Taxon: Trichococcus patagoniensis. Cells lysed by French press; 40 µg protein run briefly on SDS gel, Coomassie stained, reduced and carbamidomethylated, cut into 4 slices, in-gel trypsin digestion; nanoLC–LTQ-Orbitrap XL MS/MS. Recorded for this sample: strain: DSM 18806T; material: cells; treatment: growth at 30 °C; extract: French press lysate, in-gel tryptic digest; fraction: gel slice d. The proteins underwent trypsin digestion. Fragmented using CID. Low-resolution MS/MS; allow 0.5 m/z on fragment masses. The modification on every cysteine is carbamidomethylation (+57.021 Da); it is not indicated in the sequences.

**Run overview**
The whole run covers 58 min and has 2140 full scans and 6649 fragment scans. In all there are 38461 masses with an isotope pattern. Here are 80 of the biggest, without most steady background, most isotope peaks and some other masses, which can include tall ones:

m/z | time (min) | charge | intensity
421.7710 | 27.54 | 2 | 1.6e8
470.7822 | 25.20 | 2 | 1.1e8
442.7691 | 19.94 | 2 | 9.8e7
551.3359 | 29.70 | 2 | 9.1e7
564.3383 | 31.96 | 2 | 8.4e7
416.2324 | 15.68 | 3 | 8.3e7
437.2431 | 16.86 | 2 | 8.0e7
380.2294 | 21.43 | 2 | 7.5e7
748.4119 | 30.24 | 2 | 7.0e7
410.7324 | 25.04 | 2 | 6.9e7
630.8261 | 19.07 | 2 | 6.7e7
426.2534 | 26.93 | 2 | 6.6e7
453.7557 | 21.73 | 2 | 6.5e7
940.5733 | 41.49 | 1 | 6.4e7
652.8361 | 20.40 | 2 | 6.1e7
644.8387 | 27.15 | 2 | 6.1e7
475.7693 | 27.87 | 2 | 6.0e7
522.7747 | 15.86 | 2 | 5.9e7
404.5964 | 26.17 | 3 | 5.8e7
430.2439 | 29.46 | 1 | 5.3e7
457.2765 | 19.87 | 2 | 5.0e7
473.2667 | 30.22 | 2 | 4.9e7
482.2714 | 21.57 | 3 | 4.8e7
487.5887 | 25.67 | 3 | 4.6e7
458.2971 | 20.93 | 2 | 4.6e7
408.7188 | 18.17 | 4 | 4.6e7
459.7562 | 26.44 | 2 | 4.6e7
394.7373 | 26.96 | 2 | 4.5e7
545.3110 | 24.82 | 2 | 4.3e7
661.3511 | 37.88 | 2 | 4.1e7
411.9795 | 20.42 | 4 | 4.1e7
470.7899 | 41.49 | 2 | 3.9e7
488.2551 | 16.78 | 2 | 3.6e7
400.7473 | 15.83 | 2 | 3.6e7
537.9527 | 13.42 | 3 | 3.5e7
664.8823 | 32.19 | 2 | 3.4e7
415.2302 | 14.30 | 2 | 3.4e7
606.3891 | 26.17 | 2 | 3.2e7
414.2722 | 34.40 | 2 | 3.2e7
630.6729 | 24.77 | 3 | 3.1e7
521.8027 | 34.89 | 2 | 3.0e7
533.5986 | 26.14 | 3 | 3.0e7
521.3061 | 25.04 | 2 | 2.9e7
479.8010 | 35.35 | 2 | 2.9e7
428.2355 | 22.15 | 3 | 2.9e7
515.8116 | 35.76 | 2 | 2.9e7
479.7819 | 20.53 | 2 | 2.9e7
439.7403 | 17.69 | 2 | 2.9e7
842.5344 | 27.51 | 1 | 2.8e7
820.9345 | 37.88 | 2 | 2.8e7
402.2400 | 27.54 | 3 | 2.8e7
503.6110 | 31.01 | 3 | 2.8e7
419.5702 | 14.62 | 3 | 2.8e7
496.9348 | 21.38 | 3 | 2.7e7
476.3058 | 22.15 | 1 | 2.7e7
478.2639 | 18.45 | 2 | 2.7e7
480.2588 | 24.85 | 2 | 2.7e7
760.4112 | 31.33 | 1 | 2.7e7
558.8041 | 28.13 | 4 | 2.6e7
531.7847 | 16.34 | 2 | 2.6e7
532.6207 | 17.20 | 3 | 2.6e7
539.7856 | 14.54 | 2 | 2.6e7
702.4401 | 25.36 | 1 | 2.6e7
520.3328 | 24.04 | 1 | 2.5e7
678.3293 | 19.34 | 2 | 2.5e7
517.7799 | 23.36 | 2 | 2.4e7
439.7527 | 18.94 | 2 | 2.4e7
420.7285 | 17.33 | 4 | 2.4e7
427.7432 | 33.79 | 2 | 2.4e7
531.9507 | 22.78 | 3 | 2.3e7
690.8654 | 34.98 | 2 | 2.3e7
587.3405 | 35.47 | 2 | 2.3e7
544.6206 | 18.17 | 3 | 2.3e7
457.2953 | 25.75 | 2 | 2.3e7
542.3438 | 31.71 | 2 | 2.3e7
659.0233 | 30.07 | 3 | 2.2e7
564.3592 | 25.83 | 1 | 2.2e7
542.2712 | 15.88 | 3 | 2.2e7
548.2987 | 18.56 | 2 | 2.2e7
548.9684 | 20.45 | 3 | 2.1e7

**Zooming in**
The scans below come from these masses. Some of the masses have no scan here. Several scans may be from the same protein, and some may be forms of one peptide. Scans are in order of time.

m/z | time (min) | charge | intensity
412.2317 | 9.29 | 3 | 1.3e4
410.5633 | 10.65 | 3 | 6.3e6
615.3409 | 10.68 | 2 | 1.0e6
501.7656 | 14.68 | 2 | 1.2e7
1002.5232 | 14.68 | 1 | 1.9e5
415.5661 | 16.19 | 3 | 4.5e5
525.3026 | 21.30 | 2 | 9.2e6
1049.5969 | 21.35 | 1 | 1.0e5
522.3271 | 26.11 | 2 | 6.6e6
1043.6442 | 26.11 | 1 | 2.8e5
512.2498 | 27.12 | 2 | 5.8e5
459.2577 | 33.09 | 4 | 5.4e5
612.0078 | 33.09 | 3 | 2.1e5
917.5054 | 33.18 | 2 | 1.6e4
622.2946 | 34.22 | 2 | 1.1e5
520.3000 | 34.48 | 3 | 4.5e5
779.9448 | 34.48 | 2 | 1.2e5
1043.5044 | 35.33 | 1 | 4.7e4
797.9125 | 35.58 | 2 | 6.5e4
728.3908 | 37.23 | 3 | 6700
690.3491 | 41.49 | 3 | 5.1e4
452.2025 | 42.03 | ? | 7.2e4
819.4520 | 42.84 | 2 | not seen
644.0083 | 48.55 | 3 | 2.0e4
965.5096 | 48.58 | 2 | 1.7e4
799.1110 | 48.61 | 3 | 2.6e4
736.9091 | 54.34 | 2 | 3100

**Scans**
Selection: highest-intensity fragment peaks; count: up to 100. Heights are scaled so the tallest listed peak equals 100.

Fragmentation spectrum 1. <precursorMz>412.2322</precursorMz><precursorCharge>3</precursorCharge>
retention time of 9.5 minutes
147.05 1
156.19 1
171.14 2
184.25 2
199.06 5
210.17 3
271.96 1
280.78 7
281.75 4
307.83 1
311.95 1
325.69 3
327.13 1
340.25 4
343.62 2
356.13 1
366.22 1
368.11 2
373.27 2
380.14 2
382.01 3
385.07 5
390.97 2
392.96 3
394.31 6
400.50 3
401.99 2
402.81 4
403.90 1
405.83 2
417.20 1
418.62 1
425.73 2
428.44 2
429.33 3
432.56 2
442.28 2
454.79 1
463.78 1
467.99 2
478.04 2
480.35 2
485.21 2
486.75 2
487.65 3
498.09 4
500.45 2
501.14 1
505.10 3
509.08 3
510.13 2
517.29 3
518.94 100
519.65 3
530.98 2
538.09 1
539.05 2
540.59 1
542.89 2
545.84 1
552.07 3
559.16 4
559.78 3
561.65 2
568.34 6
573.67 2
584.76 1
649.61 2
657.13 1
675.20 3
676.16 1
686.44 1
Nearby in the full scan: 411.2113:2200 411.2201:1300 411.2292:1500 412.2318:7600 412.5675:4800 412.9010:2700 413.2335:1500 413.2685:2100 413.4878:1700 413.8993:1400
Marked peaks: 518.94 is y8++; 568.34 is y9++; 199.06 is b2
Peptide candidates:
1. VVTLM(ox)DKKER [fairly confident]
From: Hypoxanthine phosphoribosyltransferase (C8U37_10339, A0A2T5IP94)

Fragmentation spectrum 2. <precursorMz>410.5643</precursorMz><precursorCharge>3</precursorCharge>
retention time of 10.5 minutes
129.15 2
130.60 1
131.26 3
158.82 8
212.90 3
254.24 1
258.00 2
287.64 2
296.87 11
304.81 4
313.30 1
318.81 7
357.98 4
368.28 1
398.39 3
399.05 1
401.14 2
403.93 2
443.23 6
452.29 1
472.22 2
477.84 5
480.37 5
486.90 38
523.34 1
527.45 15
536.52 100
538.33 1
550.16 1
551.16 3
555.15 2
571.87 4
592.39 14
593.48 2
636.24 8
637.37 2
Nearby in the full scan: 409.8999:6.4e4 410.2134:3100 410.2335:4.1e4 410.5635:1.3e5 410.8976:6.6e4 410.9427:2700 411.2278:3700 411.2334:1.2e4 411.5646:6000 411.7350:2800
Marked peaks: 443.23 is y8++; 486.90 is y9++; 536.52 is y10++; 571.87 is y11++; 477.84 is y9-H2O++; 527.45 is y10-H2O++
Peptide candidates:
1. SAVSGGGRKPWK [confident]
From: Large ribosomal subunit protein uL4 (rplD, A0A2T5IP90)

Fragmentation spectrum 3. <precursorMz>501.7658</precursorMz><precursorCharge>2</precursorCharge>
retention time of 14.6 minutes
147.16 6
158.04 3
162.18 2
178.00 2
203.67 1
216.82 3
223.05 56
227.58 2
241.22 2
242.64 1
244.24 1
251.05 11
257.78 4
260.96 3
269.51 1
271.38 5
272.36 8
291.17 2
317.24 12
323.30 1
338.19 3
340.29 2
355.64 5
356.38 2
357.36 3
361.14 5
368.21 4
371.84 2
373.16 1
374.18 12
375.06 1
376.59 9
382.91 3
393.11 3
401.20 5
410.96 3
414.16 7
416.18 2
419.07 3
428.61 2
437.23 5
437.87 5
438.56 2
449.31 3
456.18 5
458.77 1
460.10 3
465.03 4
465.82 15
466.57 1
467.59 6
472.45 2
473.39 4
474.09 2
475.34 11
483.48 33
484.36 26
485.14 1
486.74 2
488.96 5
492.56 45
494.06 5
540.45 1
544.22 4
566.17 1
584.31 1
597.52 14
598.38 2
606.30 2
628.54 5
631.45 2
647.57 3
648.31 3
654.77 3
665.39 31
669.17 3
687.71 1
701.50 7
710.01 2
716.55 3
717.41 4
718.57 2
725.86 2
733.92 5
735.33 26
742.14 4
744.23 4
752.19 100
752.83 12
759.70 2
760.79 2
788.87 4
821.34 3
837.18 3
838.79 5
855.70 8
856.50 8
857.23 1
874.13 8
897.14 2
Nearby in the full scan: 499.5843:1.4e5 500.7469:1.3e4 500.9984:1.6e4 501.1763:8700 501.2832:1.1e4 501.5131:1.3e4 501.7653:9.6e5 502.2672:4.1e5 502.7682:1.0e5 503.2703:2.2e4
Marked peaks: 147.16 is y1; 374.18 is y3; 665.39 is y5; 752.19 is y6; 376.59 is y6++; 251.05 is b2; 338.19 is b3; 735.33 is y6-NH3; 223.05 is a2; 492.56 is parent-H2O++; 375.06 is y3 M+1
Peptide candidates:
1. SYSYKLNK [fairly confident]
From: Large ribosomal subunit protein uL4 (rplD, A0A2T5IP90)

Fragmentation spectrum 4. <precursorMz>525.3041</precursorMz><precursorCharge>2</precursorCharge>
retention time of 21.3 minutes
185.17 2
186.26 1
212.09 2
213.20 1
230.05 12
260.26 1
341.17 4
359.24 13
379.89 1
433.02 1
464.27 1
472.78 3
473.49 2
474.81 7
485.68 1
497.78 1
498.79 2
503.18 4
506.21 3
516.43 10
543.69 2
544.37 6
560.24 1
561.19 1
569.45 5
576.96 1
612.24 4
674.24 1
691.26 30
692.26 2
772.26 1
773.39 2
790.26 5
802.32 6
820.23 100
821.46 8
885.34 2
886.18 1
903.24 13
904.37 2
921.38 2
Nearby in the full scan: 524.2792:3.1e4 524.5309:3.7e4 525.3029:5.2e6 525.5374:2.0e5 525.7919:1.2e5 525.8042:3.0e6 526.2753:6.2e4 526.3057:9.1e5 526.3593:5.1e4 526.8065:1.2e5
Marked peaks: 544.37 is y5; 820.23 is y7; 474.81 is y8++; 230.05 is b2; 506.21 is b4; 790.26 is b7; 903.24 is b8; 802.32 is y7-H2O; 212.09 is b2-H2O; 359.24 is y3 or b3; 691.26 is y6 or b6; 516.43 is parent-H2O++; 904.37 is b8 M+1
Peptide candidates:
1. TKEFANVLK [confident]
From: Large ribosomal subunit protein uL4 (rplD, A0A2T5IP90)

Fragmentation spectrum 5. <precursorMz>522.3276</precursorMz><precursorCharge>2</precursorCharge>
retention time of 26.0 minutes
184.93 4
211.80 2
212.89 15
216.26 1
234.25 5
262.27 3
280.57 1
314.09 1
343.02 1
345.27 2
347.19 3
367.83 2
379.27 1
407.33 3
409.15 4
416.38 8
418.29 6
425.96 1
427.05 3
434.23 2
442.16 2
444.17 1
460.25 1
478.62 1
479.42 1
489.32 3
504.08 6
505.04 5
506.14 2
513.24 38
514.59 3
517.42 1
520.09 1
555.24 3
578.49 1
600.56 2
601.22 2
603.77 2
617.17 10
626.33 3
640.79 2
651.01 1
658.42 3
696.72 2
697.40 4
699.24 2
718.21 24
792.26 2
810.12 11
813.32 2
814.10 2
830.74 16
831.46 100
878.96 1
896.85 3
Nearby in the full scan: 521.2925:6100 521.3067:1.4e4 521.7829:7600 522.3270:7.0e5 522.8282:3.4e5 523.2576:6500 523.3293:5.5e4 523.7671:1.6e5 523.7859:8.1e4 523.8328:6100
Marked peaks: 234.25 is y2; 347.19 is y3; 418.29 is y4; 489.32 is y5; 617.17 is y6; 718.21 is y7; 831.46 is y8; 416.38 is y8++; 212.89 is b2; 427.05 is b4; 555.24 is b5; 626.33 is b6; 697.40 is b7; 810.12 is b8; 813.32 is y8-H2O; 409.15 is b4-H2O; 513.24 is parent-H2O++
Peptide candidates:
1. LVLTQAALSK [confident]
From: Large ribosomal subunit protein uL4 (rplD, A0A2T5IP90)

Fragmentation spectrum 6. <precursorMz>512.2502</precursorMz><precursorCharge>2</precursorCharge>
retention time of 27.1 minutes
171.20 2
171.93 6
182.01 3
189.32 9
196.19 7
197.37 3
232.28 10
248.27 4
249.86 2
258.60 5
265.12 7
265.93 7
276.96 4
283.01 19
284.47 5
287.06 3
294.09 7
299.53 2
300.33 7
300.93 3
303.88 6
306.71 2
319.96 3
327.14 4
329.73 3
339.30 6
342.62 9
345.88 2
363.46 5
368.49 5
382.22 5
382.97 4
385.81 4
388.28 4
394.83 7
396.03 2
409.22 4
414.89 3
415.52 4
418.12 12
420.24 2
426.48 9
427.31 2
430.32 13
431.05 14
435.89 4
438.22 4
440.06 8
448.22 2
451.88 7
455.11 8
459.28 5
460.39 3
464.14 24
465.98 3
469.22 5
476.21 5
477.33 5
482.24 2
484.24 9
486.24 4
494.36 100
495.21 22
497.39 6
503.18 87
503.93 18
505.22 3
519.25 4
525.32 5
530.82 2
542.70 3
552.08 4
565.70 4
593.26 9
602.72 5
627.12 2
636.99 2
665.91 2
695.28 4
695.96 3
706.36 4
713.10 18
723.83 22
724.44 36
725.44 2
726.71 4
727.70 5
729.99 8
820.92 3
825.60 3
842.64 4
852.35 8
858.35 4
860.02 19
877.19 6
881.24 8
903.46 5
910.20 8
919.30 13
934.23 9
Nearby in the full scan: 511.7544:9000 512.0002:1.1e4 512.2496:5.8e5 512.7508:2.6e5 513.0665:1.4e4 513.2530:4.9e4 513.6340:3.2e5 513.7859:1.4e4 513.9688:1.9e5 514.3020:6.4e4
Marked peaks: 294.09 is y2; 464.14 is y4; 593.26 is y5; 724.44 is y6; 852.35 is y7; 455.11 is y8++; 171.93 is b2; 431.05 is b4; 877.19 is b8; 283.01 is b3-NH3; 713.10 is b7-NH3; 503.18 is parent-H2O++; 725.44 is y6 M+1
Peptide candidates:
1. NGQMEGIFK [confident]
From: Uncharacterized protein (C8U37_12429, A0A2T5IBB8)

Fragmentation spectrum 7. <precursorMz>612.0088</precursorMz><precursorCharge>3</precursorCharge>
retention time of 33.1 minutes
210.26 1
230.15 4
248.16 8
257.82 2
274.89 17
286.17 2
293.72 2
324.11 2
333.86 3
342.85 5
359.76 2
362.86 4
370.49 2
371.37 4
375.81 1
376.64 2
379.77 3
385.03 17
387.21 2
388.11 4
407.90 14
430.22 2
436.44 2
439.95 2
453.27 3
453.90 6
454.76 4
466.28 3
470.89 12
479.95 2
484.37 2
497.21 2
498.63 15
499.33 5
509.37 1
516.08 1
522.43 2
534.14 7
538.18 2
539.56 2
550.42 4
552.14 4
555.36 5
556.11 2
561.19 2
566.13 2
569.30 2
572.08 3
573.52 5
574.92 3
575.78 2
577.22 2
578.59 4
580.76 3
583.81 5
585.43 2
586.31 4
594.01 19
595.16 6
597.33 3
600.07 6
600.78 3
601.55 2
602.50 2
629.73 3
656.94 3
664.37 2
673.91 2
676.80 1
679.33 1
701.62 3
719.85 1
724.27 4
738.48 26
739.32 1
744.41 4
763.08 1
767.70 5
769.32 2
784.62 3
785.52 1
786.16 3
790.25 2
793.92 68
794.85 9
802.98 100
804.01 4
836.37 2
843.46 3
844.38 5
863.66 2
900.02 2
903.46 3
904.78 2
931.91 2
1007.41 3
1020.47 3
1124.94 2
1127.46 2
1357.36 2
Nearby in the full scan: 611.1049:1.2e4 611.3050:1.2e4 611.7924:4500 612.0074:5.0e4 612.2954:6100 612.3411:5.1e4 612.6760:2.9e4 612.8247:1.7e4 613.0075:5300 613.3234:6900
Marked peaks: 362.86 is y3; 466.28 is y8++; 738.48 is y13++; 790.25 is b7; 793.92 is b14++; 844.38 is b15++; 786.16 is y7-NH3; 802.98 is y14++ or y7
Peptide candidates:
1. TKEFANVLKNLNVDTK [confident]
From: Large ribosomal subunit protein uL4 (rplD, A0A2T5IP90)

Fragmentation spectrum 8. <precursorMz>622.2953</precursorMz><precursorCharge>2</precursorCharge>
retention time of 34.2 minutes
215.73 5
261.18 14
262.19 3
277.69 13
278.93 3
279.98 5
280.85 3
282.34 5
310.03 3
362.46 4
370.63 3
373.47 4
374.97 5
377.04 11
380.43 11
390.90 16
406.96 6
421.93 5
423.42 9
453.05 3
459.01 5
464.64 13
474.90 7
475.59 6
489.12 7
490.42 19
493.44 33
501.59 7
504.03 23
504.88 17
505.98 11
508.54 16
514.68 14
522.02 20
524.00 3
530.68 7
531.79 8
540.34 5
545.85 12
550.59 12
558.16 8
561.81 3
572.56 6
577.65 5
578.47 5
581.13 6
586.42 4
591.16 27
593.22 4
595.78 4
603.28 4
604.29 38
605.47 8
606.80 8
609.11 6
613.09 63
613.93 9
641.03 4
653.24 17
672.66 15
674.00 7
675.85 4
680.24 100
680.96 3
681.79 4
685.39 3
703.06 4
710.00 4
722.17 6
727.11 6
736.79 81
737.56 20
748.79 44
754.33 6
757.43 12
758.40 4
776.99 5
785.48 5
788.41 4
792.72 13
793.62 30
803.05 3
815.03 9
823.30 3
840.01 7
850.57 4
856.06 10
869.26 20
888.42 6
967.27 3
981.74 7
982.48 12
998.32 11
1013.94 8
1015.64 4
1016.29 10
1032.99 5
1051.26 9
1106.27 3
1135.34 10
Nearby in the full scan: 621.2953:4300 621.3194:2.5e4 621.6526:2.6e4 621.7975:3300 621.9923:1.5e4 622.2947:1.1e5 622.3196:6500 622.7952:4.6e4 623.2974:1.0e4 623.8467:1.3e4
Marked peaks: 591.16 is y5; 722.17 is y6; 1016.29 is y8; 508.54 is y8++; 522.02 is b5; 653.24 is b6; 754.33 is b7; 982.48 is b9; 998.32 is y8-H2O; 504.03 is b5-H2O; 1051.26 is b10-H2O; 869.26 is b8 or y7; 613.09 is parent-H2O++
Peptide candidates:
1. GAVM(ox)FMTDLSR [confident]
From: Hypoxanthine phosphoribosyltransferase (C8U37_10339, A0A2T5IP94)

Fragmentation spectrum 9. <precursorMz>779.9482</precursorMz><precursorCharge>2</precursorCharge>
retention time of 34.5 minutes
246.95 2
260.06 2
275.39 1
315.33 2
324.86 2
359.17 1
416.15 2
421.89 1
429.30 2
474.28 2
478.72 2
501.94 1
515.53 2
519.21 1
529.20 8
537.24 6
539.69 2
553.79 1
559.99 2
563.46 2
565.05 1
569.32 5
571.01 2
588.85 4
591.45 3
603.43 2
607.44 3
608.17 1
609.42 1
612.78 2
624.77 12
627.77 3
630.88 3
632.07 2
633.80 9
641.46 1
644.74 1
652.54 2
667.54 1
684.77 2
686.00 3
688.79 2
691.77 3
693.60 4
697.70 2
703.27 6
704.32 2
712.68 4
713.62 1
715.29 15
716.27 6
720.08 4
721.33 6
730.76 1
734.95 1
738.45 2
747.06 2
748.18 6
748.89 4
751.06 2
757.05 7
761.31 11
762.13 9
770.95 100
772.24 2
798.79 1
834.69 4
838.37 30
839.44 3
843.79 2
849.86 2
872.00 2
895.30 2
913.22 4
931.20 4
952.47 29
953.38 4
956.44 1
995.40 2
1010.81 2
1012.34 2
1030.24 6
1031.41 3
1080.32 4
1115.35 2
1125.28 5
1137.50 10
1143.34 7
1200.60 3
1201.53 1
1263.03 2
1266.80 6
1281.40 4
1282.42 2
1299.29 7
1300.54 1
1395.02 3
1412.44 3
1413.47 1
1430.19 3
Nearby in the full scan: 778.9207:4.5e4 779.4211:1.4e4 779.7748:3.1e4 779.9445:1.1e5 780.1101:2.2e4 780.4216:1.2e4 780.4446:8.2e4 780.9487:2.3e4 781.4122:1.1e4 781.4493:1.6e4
Marked peaks: 416.15 is y4; 529.20 is y5; 838.37 is y8; 952.47 is y9; 1137.50 is y11; 569.32 is y11++; 633.80 is y12++; 715.29 is y13++; 931.20 is b8; 1030.24 is b9; 1143.34 is b10; 1200.60 is b11; 624.77 is y12-H2O++; 703.27 is b6-H2O; 913.22 is b8-H2O; 1012.34 is b9-H2O; 1125.28 is b10-H2O; 1281.40 is b12-H2O; 770.95 is parent-H2O++; 704.32 is b6-H2O M+1; 839.44 is y8 M+1; 953.38 is y9 M+1; 1031.41 is b9 M+1; 1201.53 is b11 M+1
Peptide candidates:
1. EYEGKNPLVIGVLK [confident]
From: Hypoxanthine phosphoribosyltransferase (C8U37_10339, A0A2T5IP94)

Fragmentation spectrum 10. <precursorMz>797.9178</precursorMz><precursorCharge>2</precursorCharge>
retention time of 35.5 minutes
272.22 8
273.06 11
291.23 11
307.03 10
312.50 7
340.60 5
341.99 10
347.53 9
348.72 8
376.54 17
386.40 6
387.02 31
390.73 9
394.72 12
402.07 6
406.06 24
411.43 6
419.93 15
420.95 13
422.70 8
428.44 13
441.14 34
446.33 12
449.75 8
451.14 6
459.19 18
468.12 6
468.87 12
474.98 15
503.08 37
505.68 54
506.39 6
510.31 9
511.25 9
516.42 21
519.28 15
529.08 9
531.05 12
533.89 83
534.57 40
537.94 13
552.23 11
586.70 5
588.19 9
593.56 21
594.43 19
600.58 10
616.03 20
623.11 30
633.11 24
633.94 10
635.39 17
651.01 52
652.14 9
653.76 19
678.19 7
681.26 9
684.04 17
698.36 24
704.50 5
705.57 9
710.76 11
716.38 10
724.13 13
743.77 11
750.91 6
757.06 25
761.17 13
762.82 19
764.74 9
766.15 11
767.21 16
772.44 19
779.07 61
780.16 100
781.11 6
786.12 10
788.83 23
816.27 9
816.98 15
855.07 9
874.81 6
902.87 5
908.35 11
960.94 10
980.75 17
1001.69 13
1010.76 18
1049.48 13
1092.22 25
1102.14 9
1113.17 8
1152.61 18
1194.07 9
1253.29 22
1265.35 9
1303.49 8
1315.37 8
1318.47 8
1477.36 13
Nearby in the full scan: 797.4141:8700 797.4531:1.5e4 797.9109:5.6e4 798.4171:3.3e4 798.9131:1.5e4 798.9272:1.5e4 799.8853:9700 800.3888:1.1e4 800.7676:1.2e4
Marked peaks: -
Peptide candidates: unidentified

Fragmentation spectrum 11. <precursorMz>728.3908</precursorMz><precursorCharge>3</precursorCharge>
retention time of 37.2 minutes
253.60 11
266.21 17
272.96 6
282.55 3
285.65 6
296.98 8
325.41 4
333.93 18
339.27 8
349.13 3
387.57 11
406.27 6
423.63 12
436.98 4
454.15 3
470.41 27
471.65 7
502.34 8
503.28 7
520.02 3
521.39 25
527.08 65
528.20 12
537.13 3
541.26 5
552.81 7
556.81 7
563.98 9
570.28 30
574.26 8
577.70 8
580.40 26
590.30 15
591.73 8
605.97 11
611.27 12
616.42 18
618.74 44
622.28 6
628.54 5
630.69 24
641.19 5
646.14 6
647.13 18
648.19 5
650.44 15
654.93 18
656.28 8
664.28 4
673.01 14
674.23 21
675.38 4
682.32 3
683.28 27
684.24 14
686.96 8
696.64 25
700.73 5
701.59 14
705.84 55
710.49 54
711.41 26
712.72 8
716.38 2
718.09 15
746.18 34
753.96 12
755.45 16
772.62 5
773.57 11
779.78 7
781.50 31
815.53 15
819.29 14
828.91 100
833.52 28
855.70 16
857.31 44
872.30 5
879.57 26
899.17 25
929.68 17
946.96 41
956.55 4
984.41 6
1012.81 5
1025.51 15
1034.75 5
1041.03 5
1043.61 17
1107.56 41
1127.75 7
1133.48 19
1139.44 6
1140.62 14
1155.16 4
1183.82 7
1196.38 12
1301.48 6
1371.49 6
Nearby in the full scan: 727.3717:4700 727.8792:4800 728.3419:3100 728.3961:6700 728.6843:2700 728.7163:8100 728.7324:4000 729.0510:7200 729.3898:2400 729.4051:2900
Marked peaks: 470.41 is y4; 527.08 is y5; 674.23 is y6; 773.57 is y7; 929.68 is y9; 1043.61 is y11; 899.17 is y17++; 521.39 is b9++; 1140.62 is b10; 705.84 is b14++; 828.91 is b16++; 857.31 is b17++; 956.55 is b19++; 590.30 is b11-H2O++; 618.74 is b12-H2O++; 755.45 is b15++ or y7-H2O; 528.20 is y5 M+1; 675.38 is y6 M+1
Peptide candidates:
1. Q(deam)GSIRSPQWVGGGVVFGPTPR [tentative]
2. QGSIRSPQ(deam)WVGGGVVFGPTPR [doubtful]
From: Large ribosomal subunit protein uL4 (rplD, A0A2T5IP90)

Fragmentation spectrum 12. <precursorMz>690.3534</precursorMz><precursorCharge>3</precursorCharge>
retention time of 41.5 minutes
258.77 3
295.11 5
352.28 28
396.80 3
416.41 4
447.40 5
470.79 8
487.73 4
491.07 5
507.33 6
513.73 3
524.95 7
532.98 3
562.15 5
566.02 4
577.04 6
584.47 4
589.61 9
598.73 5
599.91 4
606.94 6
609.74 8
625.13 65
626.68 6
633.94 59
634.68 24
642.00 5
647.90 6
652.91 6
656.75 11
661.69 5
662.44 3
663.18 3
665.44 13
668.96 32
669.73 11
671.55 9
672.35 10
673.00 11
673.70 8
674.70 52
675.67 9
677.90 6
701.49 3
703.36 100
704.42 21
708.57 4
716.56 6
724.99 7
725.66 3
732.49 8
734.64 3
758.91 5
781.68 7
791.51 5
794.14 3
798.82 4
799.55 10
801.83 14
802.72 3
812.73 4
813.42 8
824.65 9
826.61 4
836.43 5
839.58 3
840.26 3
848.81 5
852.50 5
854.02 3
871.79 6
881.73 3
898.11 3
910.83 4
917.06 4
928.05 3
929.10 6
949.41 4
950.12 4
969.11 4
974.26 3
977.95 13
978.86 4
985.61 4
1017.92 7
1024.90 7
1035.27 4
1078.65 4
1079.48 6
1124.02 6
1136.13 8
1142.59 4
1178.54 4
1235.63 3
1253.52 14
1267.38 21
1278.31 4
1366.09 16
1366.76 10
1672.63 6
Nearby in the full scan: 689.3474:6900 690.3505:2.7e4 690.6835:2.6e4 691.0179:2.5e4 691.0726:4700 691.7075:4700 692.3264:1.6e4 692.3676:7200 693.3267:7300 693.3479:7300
Marked peaks: 507.33 is y4; 703.36 is y6; 352.28 is y6++; 487.73 is y9++; 673.00 is y12++; 447.40 is b4; 562.15 is b5; 633.94 is b11++; 1366.76 is b12; 732.49 is b13++; 836.43 is b7-NH3; 625.13 is b11-H2O++; 674.70 is b12-H2O++; 704.42 is y6 M+1
Peptide candidates:
1. AIFDDYKELTAVPVSMNR [confident]
From: Uncharacterized protein (C8U37_12429, A0A2T5IBB8)

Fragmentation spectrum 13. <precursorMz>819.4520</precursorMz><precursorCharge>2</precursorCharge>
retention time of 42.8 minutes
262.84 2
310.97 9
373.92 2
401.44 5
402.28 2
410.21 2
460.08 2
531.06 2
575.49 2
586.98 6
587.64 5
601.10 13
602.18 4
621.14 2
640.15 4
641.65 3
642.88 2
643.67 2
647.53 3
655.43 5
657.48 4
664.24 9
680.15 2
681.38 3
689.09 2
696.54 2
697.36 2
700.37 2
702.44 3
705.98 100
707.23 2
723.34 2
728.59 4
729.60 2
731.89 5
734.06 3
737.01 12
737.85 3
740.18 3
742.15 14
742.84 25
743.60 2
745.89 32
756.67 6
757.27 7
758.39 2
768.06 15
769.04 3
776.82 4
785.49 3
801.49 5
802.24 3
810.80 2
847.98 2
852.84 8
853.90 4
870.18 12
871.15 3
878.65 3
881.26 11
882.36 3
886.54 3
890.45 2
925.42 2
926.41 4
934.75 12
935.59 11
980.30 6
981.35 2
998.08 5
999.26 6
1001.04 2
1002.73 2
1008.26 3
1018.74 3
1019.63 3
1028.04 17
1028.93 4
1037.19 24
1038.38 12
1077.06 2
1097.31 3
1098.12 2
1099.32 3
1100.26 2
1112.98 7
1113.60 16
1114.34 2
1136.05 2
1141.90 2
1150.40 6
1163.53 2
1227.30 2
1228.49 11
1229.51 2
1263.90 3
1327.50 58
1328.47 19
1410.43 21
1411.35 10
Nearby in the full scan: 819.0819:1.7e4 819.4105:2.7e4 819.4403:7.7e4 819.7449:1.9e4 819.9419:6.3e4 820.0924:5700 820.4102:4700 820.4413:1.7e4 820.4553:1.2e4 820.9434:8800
Marked peaks: 310.97 is y2; 768.06 is y6; 881.26 is y7; 1037.19 is y9; 1150.40 is y10; 1410.43 is y12; 705.98 is y12++; 601.10 is b5; 757.27 is b7; 870.18 is b8; 1099.32 is b10; 1228.49 is b11; 1327.50 is b12; 664.24 is b12++; 745.89 is b13++; 740.18 is b7-NH3; 460.08 is a4; 602.18 is b5 M+1; 758.39 is b7 M+1; 769.04 is y6 M+1; 871.15 is b8 M+1; 882.36 is y7 M+1; 1038.38 is y9 M+1; 1100.26 is b10 M+1; 1229.51 is b11 M+1; 1328.47 is b12 M+1; 1411.35 is y12 M+1
Peptide candidates:
1. NLPYIGVLKTEVYE [fairly confident]
From: Hypoxanthine phosphoribosyltransferase (C8U37_10339, A0A2T5IP94)

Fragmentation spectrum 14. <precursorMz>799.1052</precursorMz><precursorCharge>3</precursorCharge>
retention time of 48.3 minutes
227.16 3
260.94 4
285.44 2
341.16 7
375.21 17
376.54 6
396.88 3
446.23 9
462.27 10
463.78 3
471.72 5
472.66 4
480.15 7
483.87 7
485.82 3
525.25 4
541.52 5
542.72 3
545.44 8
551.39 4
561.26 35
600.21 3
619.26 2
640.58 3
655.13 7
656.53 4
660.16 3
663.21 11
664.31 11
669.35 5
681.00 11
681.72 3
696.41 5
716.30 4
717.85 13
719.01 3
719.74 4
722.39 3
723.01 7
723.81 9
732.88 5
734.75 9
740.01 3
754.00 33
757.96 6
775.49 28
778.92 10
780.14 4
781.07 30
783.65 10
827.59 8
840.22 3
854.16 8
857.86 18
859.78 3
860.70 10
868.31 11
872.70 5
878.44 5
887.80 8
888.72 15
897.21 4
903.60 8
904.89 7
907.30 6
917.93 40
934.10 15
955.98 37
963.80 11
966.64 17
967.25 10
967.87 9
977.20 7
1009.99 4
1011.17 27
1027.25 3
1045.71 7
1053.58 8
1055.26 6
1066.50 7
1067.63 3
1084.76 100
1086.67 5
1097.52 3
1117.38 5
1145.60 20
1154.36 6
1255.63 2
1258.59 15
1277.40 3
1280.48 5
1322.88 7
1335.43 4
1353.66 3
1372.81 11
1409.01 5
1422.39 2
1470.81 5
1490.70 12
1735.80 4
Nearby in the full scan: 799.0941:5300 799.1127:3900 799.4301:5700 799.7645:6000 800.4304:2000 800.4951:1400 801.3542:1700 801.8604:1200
Marked peaks: 375.21 is y3; 462.27 is y4; 561.26 is y5; 775.49 is y7; 888.72 is y8; 551.39 is y10++; 1372.81 is y13; 857.86 is y16++; 1084.76 is y21++; 754.00 is b15++; 868.31 is b17++; 917.93 is b18++; 1011.17 is b20++
Peptide candidates:
1. NLPGVTVVNETGINVLDVVSNNK [confident]
From: Large ribosomal subunit protein uL4 (rplD, A0A2T5IP90)

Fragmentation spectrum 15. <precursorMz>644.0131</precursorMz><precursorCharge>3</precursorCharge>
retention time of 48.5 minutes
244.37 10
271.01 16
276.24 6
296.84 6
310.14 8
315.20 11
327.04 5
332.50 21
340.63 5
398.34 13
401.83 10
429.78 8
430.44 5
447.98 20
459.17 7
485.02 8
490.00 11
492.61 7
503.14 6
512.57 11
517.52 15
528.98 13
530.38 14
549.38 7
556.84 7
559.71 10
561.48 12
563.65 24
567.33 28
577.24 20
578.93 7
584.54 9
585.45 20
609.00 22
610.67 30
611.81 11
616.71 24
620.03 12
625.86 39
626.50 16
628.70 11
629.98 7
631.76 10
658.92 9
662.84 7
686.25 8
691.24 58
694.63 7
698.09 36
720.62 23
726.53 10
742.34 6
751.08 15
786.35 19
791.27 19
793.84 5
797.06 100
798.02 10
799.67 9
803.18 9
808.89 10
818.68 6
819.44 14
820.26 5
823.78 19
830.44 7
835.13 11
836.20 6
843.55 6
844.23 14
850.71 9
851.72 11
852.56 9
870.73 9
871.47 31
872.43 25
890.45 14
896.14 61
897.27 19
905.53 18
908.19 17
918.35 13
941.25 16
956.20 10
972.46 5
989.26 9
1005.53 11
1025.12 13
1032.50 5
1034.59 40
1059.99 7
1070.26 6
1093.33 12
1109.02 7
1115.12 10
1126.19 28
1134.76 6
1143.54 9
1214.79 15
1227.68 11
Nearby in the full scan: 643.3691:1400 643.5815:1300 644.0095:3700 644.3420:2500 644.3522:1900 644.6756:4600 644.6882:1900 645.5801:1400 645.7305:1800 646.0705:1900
Marked peaks: 315.20 is y3; 577.24 is y5; 691.24 is y6; 905.53 is y8; 1034.59 is y9; 616.71 is y11++; 698.09 is b7; 797.06 is b8; 896.14 is b9; 563.65 is b11++; 751.08 is b14++; 786.35 is y7-H2O; 871.47 is y16-H2O++; 567.33 is y10++ or b6-H2O; 798.02 is b8 M+1; 897.27 is b9 M+1
Peptide candidates:
1. VAEGDLIVVETLNFDAPK [confident]
From: Large ribosomal subunit protein uL4 (rplD, A0A2T5IP90)

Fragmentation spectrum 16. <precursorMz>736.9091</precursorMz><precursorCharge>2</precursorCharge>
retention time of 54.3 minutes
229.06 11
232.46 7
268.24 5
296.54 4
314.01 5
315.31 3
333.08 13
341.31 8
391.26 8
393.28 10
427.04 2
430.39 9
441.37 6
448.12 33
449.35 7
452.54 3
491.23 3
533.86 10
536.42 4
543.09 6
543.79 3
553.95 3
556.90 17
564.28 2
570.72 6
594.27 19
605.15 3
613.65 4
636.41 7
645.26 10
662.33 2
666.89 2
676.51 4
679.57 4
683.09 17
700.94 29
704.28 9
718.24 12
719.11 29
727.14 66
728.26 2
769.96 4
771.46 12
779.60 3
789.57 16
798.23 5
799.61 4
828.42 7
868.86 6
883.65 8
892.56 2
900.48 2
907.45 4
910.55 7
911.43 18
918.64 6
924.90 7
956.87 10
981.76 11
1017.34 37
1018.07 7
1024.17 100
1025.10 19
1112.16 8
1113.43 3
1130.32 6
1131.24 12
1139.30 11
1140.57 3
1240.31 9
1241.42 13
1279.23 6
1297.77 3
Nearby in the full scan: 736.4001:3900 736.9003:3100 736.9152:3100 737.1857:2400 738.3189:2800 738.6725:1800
Marked peaks: 333.08 is y3; 448.12 is y4; 1017.34 is y9; 229.06 is b2; 683.09 is b6; 798.23 is b7; 911.43 is b8; 1024.17 is b9; 1139.30 is b10; 1297.77 is b12; 771.46 is y7-H2O; 900.48 is y8-H2O; 1113.43 is y10-NH3; 556.90 is y10-H2O++; 536.42 is b5-H2O; 314.01 is a3; 727.14 is parent-H2O++; 1025.10 is b9 M+1
Peptide candidates:
1. DLLIVEDIIDTGR at M+1 [confident]
From: Hypoxanthine phosphoribosyltransferase (C8U37_10339, A0A2T5IP94)

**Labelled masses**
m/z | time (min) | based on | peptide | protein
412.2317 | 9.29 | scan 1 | VVTLM(ox)DKKER | Hypoxanthine phosphoribosyltransferase (A0A2T5IP94)
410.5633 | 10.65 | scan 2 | SAVSGGGRKPWK | rplD
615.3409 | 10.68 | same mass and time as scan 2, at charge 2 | SAVSGGGRKPWK | rplD
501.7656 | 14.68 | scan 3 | SYSYKLNK | rplD
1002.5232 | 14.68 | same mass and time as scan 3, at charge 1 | SYSYKLNK | rplD
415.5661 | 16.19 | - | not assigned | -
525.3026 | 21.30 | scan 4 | TKEFANVLK | rplD
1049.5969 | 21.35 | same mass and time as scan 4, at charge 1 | TKEFANVLK | rplD
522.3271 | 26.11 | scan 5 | LVLTQAALSK | rplD
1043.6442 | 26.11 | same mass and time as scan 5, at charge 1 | LVLTQAALSK | rplD
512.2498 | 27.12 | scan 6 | NGQMEGIFK | Uncharacterized protein (A0A2T5IBB8)
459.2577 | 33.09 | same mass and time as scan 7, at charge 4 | TKEFANVLKNLNVDTK | rplD
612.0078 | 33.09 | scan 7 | TKEFANVLKNLNVDTK | rplD
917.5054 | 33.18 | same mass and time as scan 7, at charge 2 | TKEFANVLKNLNVDTK | rplD
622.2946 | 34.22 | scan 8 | GAVM(ox)FMTDLSR | Hypoxanthine phosphoribosyltransferase (A0A2T5IP94)
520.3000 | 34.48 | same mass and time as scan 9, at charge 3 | EYEGKNPLVIGVLK | Hypoxanthine phosphoribosyltransferase (A0A2T5IP94)
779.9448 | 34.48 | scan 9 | EYEGKNPLVIGVLK | Hypoxanthine phosphoribosyltransferase (A0A2T5IP94)
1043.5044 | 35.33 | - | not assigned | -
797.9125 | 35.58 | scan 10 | not assigned | -
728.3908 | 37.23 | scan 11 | Q(deam)GSIRSPQWVGGGVVFGPTPR (site uncertain) | rplD
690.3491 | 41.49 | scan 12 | AIFDDYKELTAVPVSMNR | Uncharacterized protein (A0A2T5IBB8)
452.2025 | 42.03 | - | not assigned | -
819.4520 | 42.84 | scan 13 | NLPYIGVLKTEVYE | Hypoxanthine phosphoribosyltransferase (A0A2T5IP94)
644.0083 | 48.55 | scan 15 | VAEGDLIVVETLNFDAPK | rplD
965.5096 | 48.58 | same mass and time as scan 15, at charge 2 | VAEGDLIVVETLNFDAPK | rplD
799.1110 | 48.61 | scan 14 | NLPGVTVVNETGINVLDVVSNNK | rplD
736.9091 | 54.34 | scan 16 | DLLIVEDIIDTGR at M+1 | Hypoxanthine phosphoribosyltransferase (A0A2T5IP94)

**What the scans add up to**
- Scans 1, 8, 9, 13 and 16: 5 peptides of Hypoxanthine phosphoribosyltransferase (C8U37_10339, A0A2T5IP94). These scans cover residues 30-54, 94-106, 125-134 and 166-179 of its 179 residues.
- Scans 2, 3, 4, 5, 7, 11, 14 and 15: 8 peptides of Large ribosomal subunit protein uL4 (rplD, A0A2T5IP90). These scans cover residues 55-66, 75-103, 118-151 and 169-201 of its 207 residues.
- Scans 6 and 12: 2 peptides of Uncharacterized protein (C8U37_12429, A0A2T5IBB8). These scans cover residues 10-27 and 128-136 of its 154 residues.